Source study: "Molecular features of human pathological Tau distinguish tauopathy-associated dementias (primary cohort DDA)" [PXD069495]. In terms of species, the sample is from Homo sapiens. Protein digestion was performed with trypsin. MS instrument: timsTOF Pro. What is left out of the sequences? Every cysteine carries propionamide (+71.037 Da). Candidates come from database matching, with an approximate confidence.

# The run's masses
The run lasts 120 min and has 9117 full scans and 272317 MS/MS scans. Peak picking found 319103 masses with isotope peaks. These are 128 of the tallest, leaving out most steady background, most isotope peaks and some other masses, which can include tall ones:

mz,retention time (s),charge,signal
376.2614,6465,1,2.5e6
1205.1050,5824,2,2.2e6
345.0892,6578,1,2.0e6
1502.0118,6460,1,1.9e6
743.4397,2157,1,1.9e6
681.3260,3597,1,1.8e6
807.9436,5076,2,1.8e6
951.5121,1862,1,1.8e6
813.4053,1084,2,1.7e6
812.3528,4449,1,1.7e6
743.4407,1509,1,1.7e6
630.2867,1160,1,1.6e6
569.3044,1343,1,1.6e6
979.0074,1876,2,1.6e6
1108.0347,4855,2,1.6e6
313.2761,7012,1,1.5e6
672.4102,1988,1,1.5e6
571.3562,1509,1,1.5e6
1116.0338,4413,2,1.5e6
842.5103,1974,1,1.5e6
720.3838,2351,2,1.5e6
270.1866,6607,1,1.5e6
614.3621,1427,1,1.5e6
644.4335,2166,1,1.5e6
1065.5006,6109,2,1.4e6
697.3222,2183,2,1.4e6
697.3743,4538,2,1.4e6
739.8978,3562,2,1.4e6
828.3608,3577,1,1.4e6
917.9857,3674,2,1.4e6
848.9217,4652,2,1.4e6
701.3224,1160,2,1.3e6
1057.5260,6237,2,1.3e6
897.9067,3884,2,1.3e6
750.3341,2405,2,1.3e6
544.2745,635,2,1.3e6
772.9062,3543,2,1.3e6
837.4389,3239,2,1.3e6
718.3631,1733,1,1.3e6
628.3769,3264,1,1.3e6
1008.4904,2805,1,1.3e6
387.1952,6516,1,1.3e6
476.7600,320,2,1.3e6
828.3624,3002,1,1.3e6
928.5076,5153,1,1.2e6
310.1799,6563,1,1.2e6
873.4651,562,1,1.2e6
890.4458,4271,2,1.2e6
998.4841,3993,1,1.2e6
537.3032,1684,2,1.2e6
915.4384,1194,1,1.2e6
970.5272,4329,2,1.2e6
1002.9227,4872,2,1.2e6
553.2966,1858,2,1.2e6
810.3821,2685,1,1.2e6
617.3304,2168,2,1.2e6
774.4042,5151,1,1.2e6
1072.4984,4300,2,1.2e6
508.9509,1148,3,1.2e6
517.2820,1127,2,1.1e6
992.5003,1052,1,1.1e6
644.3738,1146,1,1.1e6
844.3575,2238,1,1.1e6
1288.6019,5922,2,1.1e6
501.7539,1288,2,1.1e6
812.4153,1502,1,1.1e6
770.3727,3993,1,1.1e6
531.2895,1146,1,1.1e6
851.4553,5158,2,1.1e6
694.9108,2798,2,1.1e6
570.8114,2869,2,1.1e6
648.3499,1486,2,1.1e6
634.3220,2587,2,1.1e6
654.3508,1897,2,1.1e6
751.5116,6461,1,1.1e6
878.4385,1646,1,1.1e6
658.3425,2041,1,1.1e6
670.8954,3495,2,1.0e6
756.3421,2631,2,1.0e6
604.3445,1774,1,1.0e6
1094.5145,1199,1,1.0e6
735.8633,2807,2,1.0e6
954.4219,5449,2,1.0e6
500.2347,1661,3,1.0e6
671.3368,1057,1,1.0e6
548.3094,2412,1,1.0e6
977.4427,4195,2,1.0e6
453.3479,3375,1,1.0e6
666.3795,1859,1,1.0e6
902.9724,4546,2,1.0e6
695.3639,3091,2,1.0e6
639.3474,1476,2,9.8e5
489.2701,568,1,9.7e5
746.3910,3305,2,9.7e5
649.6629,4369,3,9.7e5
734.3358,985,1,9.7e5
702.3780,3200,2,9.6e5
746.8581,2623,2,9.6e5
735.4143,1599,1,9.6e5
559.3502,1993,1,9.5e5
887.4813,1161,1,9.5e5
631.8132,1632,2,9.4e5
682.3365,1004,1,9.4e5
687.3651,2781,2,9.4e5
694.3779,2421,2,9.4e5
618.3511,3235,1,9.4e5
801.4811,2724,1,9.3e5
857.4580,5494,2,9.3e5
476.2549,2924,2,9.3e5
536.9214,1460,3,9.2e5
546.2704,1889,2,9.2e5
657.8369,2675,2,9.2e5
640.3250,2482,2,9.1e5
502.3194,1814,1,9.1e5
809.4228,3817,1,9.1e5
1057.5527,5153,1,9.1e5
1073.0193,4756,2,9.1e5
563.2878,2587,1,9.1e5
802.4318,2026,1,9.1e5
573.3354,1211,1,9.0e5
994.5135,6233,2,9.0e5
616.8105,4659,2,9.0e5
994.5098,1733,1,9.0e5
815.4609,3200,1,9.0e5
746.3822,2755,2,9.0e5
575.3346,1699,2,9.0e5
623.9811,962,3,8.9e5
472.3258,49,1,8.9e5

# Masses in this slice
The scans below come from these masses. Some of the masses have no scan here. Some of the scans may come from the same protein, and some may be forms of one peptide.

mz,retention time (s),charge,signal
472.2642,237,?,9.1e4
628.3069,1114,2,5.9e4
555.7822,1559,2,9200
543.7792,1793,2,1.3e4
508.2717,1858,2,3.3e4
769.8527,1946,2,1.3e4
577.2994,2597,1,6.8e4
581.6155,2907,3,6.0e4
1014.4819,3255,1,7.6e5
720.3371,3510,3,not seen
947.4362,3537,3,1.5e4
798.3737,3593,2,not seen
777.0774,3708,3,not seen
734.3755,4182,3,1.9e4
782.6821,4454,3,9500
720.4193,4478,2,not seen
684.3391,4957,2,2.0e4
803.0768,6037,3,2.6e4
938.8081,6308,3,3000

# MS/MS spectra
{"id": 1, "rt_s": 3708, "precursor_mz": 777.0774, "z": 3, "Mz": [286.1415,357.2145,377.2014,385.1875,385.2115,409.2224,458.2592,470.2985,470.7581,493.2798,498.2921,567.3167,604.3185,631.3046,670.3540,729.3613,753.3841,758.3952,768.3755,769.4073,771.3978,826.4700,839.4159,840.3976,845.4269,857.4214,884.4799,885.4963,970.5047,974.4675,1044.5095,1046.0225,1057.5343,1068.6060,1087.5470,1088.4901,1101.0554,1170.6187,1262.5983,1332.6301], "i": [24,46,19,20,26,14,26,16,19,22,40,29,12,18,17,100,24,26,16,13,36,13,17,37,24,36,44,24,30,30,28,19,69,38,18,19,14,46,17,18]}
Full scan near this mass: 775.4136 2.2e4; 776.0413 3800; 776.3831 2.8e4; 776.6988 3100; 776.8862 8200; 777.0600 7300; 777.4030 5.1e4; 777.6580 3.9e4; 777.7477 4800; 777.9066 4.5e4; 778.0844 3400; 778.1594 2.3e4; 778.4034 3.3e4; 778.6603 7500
Best match: KIDGQQTIIACIESHQFQAK (99%)
Fragment ions: 493.2798 = y4 | 758.3952 = y6 | 845.4269 = y7 | 974.4675 = y8 | 1087.5470 = y9 | 631.3046 = y10^2+ | 1332.6301 = y11 | 1044.5095 = y18^2+ | 1101.0554 = y19^2+ | 357.2145 = b3 | 670.3540 = b6 | 771.3978 = b7 | 884.4799 = b8 | 1068.6060 = b10 | 604.3185 = y5-NH3 | 753.3841 = b7-H2O | 377.2014 = b7-H2O^2+
Likely co-fragmented peptide: LGDVISIQPCPDVK [z=2] - 286.1415 = b3 | 385.2115 = b4 | 458.2592 = y4 | 498.2921 = b5 | 729.3613 = y6 | 826.4700 = b8 | 857.4214 = y7 | 970.5047 = y8 | 1057.5343 = y9 | 1170.6187 = y10

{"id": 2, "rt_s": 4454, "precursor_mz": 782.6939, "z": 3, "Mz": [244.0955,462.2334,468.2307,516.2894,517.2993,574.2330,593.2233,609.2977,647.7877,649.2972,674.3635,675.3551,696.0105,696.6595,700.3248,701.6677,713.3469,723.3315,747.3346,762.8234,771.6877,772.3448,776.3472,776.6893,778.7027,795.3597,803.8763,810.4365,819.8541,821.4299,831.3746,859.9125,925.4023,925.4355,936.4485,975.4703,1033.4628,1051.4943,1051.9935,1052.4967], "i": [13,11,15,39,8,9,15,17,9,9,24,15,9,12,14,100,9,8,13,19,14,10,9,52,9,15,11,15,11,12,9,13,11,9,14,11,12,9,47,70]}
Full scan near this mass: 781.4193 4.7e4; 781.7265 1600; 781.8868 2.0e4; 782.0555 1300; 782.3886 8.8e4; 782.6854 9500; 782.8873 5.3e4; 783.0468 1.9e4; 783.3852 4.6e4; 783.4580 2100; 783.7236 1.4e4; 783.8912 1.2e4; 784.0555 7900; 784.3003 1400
Best match: QDPGTELLHCENEDLICFK (60%) or none of these (40%)
Fragment ions: 468.2307 = y3 | 1052.4967 = y8 | 859.9125 = y13^2+ | 1051.9935 = y17^2+ | 701.6677 = y17^3+ | 244.0955 = b2 | 647.7877 = b11^2+ | 723.3315 = b7-H2O | 776.6893 = p-H2O^3+

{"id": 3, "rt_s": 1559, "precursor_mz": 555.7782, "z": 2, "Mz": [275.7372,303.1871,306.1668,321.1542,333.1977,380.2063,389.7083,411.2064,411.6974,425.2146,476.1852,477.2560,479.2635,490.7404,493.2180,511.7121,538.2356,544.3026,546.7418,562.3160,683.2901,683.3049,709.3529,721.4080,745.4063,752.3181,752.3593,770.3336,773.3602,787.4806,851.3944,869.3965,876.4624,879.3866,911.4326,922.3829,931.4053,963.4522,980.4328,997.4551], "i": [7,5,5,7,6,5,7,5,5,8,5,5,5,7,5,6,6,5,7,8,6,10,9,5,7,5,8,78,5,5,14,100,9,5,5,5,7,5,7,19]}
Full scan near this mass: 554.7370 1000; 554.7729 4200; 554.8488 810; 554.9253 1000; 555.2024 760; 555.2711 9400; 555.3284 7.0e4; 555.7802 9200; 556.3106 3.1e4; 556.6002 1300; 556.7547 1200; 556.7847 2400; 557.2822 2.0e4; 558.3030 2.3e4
Best match: IQVSEESYR (99%)
Fragment ions: 425.2146 = y3 | 683.3049 = y5 | 770.3336 = y6 | 869.3965 = y7 | 997.4551 = y8 | 773.3602 = b7 | 321.1542 = y2-NH3 | 752.3181 = y6-H2O | 851.3944 = y7-H2O | 980.4328 = y8-NH3

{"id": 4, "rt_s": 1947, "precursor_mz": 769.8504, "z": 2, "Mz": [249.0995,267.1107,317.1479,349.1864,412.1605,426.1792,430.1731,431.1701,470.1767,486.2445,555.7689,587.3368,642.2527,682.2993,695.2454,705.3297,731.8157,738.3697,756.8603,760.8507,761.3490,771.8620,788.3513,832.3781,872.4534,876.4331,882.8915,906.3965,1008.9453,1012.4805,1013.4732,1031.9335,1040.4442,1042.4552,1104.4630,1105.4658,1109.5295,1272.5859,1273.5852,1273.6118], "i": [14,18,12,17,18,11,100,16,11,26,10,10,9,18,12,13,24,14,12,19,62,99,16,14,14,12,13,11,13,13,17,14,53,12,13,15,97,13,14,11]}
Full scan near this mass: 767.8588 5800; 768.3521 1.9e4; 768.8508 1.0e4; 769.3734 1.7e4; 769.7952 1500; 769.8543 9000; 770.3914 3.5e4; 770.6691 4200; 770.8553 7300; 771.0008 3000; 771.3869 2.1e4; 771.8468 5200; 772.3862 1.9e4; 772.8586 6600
Best match: EHYPN(deam)GVCTVYGK (85%) or none of these (15%)
Fragment ions: 1012.4805 = y9 | 1109.5295 = y10 | 1272.5859 = y11 | 705.3297 = y12^2+ | 267.1107 = b2 | 430.1731 = b3 | 642.2527 = b5 | 349.1864 = y3-H2O | 249.0995 = b2-H2O | 412.1605 = b3-H2O | 760.8507 = p-H2O^2+ | 1273.5852 = y11 13C

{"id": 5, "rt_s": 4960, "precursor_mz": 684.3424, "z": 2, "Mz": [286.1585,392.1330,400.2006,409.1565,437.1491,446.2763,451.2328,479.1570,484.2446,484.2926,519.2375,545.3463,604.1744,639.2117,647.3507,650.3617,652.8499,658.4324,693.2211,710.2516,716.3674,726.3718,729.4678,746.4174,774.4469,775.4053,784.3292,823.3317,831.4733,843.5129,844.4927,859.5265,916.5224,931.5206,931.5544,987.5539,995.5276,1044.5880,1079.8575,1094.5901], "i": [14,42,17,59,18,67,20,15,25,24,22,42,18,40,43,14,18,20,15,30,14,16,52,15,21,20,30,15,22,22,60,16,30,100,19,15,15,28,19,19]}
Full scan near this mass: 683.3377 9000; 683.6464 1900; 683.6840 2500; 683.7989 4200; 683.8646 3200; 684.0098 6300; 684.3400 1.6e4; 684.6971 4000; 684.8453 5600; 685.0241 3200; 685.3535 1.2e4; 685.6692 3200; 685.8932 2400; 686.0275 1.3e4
Best match: (fo)-MNYSDAIVWLK (90%)
Fragment ions: 446.2763 = y3 | 545.3463 = y4 | 658.4324 = y5 | 729.4678 = y6 | 844.4927 = y7 | 931.5206 = y8 | 1094.5901 = y9 | 437.1491 = b3 | 639.2117 = b5 | 710.2516 = b6 | 823.3317 = b7 | 693.2211 = b6-NH3 | 409.1565 = a3 | 286.1585 = int(VW)

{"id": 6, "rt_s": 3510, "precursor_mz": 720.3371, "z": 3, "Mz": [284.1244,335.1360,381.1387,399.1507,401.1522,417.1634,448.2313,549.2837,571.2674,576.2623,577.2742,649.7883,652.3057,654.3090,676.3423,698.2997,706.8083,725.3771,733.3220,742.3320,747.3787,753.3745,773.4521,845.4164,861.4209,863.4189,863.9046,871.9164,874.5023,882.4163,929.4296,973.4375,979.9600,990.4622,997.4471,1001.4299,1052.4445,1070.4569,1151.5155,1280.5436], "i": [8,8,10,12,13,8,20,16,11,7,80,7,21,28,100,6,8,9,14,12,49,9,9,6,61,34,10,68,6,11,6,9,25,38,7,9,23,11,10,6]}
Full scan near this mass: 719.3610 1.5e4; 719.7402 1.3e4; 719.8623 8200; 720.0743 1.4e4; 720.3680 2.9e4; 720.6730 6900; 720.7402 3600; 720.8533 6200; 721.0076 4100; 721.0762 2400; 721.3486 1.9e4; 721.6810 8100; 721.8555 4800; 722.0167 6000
Best match: EATDPRPCEVENAVESWR (99%)
Fragment ions: 448.2313 = y3 | 577.2742 = y4 | 676.3423 = y5 | 747.3787 = y6 | 861.4209 = y7 | 990.4622 = y8 | 871.9164 = y14^2+ | 929.4296 = y15^2+ | 979.9600 = y16^2+ | 417.1634 = b4 | 1070.4569 = b9 | 649.7883 = b11^2+ | 706.8083 = b12^2+ | 742.3320 = b13^2+ | 973.4375 = y8-NH3 | 284.1244 = b3-H2O | 399.1507 = b4-H2O | 652.3057 = b6-H2O | 1052.4445 = b9-H2O | 1151.5155 = b10-H2O | 576.2623 = b10-H2O^2+ | 1280.5436 = b11-H2O | 698.2997 = b12-NH3^2+ | 733.3220 = b13-H2O^2+ | 401.1522 = int(PCE) | 753.3745 = int(PRPCEV)

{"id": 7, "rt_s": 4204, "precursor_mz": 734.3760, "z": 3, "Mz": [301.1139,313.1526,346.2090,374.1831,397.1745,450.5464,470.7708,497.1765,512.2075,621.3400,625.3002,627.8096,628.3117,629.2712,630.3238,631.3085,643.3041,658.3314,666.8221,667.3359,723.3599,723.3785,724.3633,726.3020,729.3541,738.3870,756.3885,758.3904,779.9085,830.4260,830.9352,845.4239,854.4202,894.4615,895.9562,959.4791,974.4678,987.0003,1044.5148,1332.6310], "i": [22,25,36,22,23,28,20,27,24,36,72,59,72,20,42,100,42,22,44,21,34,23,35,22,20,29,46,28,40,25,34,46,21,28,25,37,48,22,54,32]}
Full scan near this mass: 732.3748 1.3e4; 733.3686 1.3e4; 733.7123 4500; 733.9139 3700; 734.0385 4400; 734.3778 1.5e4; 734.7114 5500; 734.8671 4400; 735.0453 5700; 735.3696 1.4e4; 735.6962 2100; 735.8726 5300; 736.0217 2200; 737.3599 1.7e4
Against scan 1, this peptide measures about 128.10 Da lighter. Shared peaks include that scan's y6, y7, y8, y10^2+, y11 and y18^2+. Moved by the same mass: scan 1's b7 to 643.3041 (b6 here), b8 to 756.3885 (b7 here).
Best match: IDGQQTIIACIESHQFQAK (99%)
Fragment ions: 346.2090 = y3 | 621.3400 = y5 | 758.3904 = y6 | 845.4239 = y7 | 974.4678 = y8 | 631.3085 = y10^2+ | 1332.6310 = y11 | 666.8221 = y11^2+ | 723.3599 = y12^2+ | 779.9085 = y13^2+ | 830.4260 = y14^2+ | 894.4615 = y15^2+ | 987.0003 = y17^2+ | 658.3314 = y17^3+ | 1044.5148 = y18^2+ | 643.3041 = b6 | 756.3885 = b7 | 397.1745 = b4-NH3 | 625.3002 = b6-H2O | 738.3870 = b7-H2O | 301.1139 = int(DGQ) | 830.9352 = y14^2+ 13C

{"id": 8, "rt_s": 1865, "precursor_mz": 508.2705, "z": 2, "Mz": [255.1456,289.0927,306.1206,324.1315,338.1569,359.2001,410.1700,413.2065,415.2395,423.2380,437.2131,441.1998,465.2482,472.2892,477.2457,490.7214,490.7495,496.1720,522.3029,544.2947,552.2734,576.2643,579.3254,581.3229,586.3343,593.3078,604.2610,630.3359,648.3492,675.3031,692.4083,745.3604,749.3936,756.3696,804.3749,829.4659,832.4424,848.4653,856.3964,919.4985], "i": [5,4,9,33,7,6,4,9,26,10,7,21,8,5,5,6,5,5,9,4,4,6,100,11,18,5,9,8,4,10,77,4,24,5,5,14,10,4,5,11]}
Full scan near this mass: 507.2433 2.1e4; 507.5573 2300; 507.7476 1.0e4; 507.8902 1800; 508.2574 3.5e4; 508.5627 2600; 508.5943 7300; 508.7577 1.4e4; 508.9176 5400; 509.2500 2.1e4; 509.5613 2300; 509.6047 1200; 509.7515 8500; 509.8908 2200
Best match: GEHLGVTFR (99%)
Fragment ions: 423.2380 = y3 | 522.3029 = y4 | 579.3254 = y5 | 692.4083 = y6 | 829.4659 = y7 | 415.2395 = y7^2+ | 324.1315 = b3 | 437.2131 = b4 | 593.3078 = b6 | 306.1206 = b3-H2O

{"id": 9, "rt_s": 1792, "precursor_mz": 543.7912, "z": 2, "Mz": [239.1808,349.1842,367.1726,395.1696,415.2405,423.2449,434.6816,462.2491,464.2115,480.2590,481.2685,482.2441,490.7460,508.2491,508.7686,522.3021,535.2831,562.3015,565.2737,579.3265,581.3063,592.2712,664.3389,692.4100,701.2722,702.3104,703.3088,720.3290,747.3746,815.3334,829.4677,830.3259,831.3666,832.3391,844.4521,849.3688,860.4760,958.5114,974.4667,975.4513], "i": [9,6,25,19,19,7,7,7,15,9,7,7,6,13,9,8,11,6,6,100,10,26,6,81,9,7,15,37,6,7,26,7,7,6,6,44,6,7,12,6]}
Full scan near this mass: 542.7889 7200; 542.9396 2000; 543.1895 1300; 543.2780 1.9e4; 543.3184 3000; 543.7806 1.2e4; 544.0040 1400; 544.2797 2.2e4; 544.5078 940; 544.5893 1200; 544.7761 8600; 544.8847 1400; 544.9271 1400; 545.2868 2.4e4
Relative to scan 8, this peptide measures about 71.04 Da heavier. Recurring here: that scan's y4, y5, y6, y7 and y7^2+. Moved by the same mass: that scan's b3 to 395.1696 (b4 here), b4 to 508.2491 (b5 here), b6 to 664.3389 (b7 here).
Best match: AGEHLGVTFR (99%)
Fragment ions: 522.3021 = y4 | 579.3265 = y5 | 692.4100 = y6 | 829.4677 = y7 | 415.2405 = y7^2+ | 958.5114 = y8 | 395.1696 = b4 | 508.2491 = b5 | 565.2737 = b6 | 664.3389 = b7 | 562.3015 = y5-NH3 | 747.3746 = b8-H2O | 367.1726 = a4 | 480.2590 = a5 | 535.2831 = p-NH3^2+

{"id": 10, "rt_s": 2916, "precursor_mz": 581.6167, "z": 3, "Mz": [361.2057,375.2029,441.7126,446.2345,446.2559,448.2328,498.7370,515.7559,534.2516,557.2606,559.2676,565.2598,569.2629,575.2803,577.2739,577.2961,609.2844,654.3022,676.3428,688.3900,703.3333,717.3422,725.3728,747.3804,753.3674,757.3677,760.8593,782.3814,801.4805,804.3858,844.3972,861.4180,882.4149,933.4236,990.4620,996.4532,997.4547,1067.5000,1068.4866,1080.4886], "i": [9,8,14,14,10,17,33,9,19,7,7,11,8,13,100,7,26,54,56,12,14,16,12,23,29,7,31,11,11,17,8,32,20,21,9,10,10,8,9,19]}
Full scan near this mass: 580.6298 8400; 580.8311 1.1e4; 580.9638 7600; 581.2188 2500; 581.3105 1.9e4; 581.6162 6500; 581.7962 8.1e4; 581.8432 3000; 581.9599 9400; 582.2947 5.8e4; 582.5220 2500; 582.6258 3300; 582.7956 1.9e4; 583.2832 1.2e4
Compared with scan 6, this peptide measures about 416.16 Da lighter. Recurring here: scan 6's y3, y4, y5, y6, y7 and y8. Shifted by that mass, divided by the ion's charge: scan 6's b9 to 654.3022 (b5 here), b11^2+ to 441.7126 (b7^2+ here), b12^2+ to 498.7370 (b8^2+ here), b13^2+ to 534.2516 (b9^2+ here).
Best match: PRPCEVENAVESWR (99%)
Fragment ions: 448.2328 = y3 | 577.2739 = y4 | 676.3428 = y5 | 747.3804 = y6 | 861.4180 = y7 | 990.4620 = y8 | 654.3022 = b5 | 753.3674 = b6 | 882.4149 = b7 | 441.7126 = b7^2+ | 996.4532 = b8 | 498.7370 = b8^2+ | 1067.5000 = b9 | 534.2516 = b9^2+ | 559.2676 = y4-H2O | 844.3972 = y7-NH3 | 575.2803 = b10-NH3^2+ | 725.3728 = a6 | 997.4547 = b8 13C

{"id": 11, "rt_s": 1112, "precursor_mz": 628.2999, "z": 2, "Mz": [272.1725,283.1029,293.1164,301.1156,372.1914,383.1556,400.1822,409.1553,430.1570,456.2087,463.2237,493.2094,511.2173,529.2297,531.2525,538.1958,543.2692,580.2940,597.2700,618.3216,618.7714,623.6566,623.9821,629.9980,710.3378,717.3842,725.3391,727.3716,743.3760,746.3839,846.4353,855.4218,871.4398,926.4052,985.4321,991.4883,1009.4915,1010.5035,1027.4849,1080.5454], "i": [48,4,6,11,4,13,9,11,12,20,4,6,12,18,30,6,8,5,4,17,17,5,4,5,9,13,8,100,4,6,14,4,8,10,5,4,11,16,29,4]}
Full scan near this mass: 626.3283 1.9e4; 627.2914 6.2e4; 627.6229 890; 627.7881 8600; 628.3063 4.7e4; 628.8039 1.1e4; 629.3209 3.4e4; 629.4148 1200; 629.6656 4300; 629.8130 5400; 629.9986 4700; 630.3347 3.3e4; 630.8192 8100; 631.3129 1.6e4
Best match: EVN(deam)GQPVGSDPR (80%) or none of these (20%)
Fragment ions: 272.1725 = y2 | 531.2525 = y5 | 727.3716 = y7 | 855.4218 = y8 | 1027.4849 = y10 | 529.2297 = b5 | 725.3391 = b7 | 710.3378 = y7-NH3 | 383.1556 = b4-H2O | 511.2173 = b5-H2O | 301.1156 = int(N(deam)GQ) | 400.1822 = int(VN(deam)GQ) | 456.2087 = int(PVGSD)

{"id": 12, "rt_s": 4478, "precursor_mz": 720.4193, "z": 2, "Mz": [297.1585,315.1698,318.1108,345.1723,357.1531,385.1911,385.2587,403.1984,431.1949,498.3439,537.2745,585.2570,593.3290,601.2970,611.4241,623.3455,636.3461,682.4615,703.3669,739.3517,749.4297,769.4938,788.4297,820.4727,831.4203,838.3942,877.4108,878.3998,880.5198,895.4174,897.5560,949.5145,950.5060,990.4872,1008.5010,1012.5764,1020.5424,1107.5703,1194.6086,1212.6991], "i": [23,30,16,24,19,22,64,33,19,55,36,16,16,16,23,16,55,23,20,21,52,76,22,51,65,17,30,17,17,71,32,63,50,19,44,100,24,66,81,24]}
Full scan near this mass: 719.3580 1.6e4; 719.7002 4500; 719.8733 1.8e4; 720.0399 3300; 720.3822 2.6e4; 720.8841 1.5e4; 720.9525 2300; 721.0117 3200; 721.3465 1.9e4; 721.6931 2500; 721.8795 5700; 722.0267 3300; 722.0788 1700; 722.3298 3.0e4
Best match: AGVSLDQSALLPLR (99%)
Fragment ions: 385.2587 = y3 | 498.3439 = y4 | 611.4241 = y5 | 682.4615 = y6 | 769.4938 = y7 | 897.5560 = y8 | 1012.5764 = y9 | 1212.6991 = y11 | 315.1698 = b4 | 880.5198 = y8-NH3 | 297.1585 = b4-H2O

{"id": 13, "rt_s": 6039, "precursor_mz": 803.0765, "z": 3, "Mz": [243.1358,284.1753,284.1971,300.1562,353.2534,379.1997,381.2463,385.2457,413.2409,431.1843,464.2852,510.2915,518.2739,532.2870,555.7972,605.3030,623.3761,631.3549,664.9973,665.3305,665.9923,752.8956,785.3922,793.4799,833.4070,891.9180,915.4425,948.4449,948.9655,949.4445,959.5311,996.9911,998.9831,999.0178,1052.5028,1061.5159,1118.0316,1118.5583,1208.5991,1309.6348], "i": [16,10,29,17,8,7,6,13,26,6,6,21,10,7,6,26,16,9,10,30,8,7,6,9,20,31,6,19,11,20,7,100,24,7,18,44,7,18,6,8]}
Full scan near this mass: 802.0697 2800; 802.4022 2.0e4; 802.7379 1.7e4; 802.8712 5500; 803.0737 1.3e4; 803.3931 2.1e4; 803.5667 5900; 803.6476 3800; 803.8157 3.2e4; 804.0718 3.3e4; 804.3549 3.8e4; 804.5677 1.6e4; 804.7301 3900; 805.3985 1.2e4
Best match: not identified
A peptide near this m/z would explain some peaks: GLLEPLGLECTFIDDISAYHK [z=3] - 284.1971 = b3 | 413.2409 = b4 | 510.2915 = b5 | 518.2739 = y4 | 605.3030 = y5 | 623.3761 = b6 | 793.4799 = b8 | 948.4449 = y8 | 1208.5991 = y10 | 1309.6348 = y11

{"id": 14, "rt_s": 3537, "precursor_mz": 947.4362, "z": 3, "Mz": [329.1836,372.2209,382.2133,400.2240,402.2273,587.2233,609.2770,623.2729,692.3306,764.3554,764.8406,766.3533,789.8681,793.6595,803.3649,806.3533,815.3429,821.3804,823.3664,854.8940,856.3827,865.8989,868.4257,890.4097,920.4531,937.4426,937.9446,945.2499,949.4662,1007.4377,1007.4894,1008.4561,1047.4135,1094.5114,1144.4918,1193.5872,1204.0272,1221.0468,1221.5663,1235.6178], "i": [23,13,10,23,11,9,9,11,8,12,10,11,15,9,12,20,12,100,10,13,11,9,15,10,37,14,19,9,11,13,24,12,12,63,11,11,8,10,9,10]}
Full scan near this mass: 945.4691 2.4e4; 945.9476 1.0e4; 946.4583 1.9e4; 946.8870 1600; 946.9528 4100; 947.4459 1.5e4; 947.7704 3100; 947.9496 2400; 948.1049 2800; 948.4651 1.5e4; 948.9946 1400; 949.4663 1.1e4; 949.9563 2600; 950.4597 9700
Best match: SAGLAPDCEASATAETTVSSVGTCE(me)AAGK (35%) or none of these (65%)
Fragment ions: 764.3554 = y7 | 821.3804 = y8 | 920.4531 = y9 | 1007.4894 = y10 | 1094.5114 = y11 | 1193.5872 = y12 | 1221.0468 = y24^2+ | 329.1836 = b4 | 400.2240 = b5 | 1144.4918 = b12 | 803.3649 = y8-H2O | 789.8681 = y16-NH3^2+ | 382.2133 = b5-H2O

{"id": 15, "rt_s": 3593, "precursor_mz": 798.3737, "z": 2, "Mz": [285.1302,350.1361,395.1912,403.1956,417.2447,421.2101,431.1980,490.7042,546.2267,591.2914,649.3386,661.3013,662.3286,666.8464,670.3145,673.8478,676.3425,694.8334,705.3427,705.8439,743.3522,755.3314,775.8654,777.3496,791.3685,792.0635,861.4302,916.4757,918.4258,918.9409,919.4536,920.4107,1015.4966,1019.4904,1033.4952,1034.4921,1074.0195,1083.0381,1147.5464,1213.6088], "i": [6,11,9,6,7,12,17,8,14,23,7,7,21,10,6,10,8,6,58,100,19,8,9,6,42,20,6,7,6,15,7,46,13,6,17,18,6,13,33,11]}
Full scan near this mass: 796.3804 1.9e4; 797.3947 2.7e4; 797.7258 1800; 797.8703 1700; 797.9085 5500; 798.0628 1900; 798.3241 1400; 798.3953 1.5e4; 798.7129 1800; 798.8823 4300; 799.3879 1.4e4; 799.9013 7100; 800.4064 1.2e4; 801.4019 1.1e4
Best match: FDSVNLEEACLER (99%)
Fragment ions: 417.2447 = y3 | 591.2914 = y4 | 662.3286 = y5 | 791.3685 = y6 | 920.4107 = y7 | 1033.4952 = y8 | 1147.5464 = y9 | 350.1361 = b3 | 676.3425 = b6 | 1015.4966 = y8-H2O | 431.1980 = b4-H2O | 546.2267 = b5-NH3 | 1034.4921 = y8 13C

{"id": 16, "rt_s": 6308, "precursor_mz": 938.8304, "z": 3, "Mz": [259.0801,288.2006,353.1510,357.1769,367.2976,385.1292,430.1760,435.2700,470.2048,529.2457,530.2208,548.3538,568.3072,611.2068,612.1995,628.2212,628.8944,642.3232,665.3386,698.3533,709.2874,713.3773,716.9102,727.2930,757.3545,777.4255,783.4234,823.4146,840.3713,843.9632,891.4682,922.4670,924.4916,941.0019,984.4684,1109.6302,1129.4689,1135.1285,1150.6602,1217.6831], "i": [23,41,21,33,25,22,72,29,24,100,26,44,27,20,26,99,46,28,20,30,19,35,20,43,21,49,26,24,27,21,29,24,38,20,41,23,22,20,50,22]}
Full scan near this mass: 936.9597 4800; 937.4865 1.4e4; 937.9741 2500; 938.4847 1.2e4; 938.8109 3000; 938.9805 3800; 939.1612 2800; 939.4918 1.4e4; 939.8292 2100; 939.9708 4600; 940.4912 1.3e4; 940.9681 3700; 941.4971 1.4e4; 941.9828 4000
Best match: (ac)-MQQVLDNLGSLPSATGAAELDLIFLR (90%)
Fragment ions: 288.2006 = y2 | 435.2700 = y3 | 548.3538 = y4 | 1217.6831 = y11 | 843.9632 = y16^2+ | 430.1760 = b3 | 529.2457 = b4 | 642.3232 = b5 | 757.3545 = b6 | 984.4684 = b8 | 1135.1285 = y22-NH3^2+ | 357.1769 = int(PSAT)

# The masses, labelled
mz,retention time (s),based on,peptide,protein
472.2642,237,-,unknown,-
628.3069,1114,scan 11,EVN(deam)GQPVGSDPR (uncertain),"MPP2, if the peptide is right"
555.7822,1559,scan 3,IQVSEESYR,ADCY9
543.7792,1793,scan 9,AGEHLGVTFR,MPP2
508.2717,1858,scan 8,GEHLGVTFR,MPP2
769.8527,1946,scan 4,EHYPN(deam)GVCTVYGK,CAPZA2
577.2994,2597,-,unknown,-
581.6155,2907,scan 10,PRPCEVENAVESWR,CAPZA2
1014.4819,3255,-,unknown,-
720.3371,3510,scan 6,EATDPRPCEVENAVESWR,CAPZA2
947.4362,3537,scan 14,SAGLAPDCEASATAETTVSSVGTCE(me)AAGK (only a guess),"HINT3, if the peptide is right"
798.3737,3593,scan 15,FDSVNLEEACLER,ADCY9
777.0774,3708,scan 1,KIDGQQTIIACIESHQFQAK,CAPZA2
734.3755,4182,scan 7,IDGQQTIIACIESHQFQAK,CAPZA2
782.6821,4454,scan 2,QDPGTELLHCENEDLICFK (uncertain),"HINT3, if the peptide is right"
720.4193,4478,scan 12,AGVSLDQSALLPLR,ADCY9
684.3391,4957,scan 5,(fo)-MNYSDAIVWLK,NARS1
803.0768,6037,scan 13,unknown,-
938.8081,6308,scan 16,(ac)-MQQVLDNLGSLPSATGAAELDLIFLR,MPP2

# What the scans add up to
- Scans 1, 4, 6, 7 and 10: 5 peptides of F-actin-capping protein subunit alpha-2 (CAPZA2, P47755). These scans cover residues 104-121 and 134-166 of its 286 residues.
- Scans 3, 12 and 15: 3 peptides of Adenylate cyclase type 9 (ADCY9, O60503). These scans cover residues 95-107, 703-716 and 1206-1214 of its 1353 residues.
- Scans 8, 9 and 16: 3 peptides of MAGUK p55 subfamily member 2 (MPP2, Q14168). These scans cover residues 12-37 and 171-180 of its 576 residues. Scan 11 may belong here too.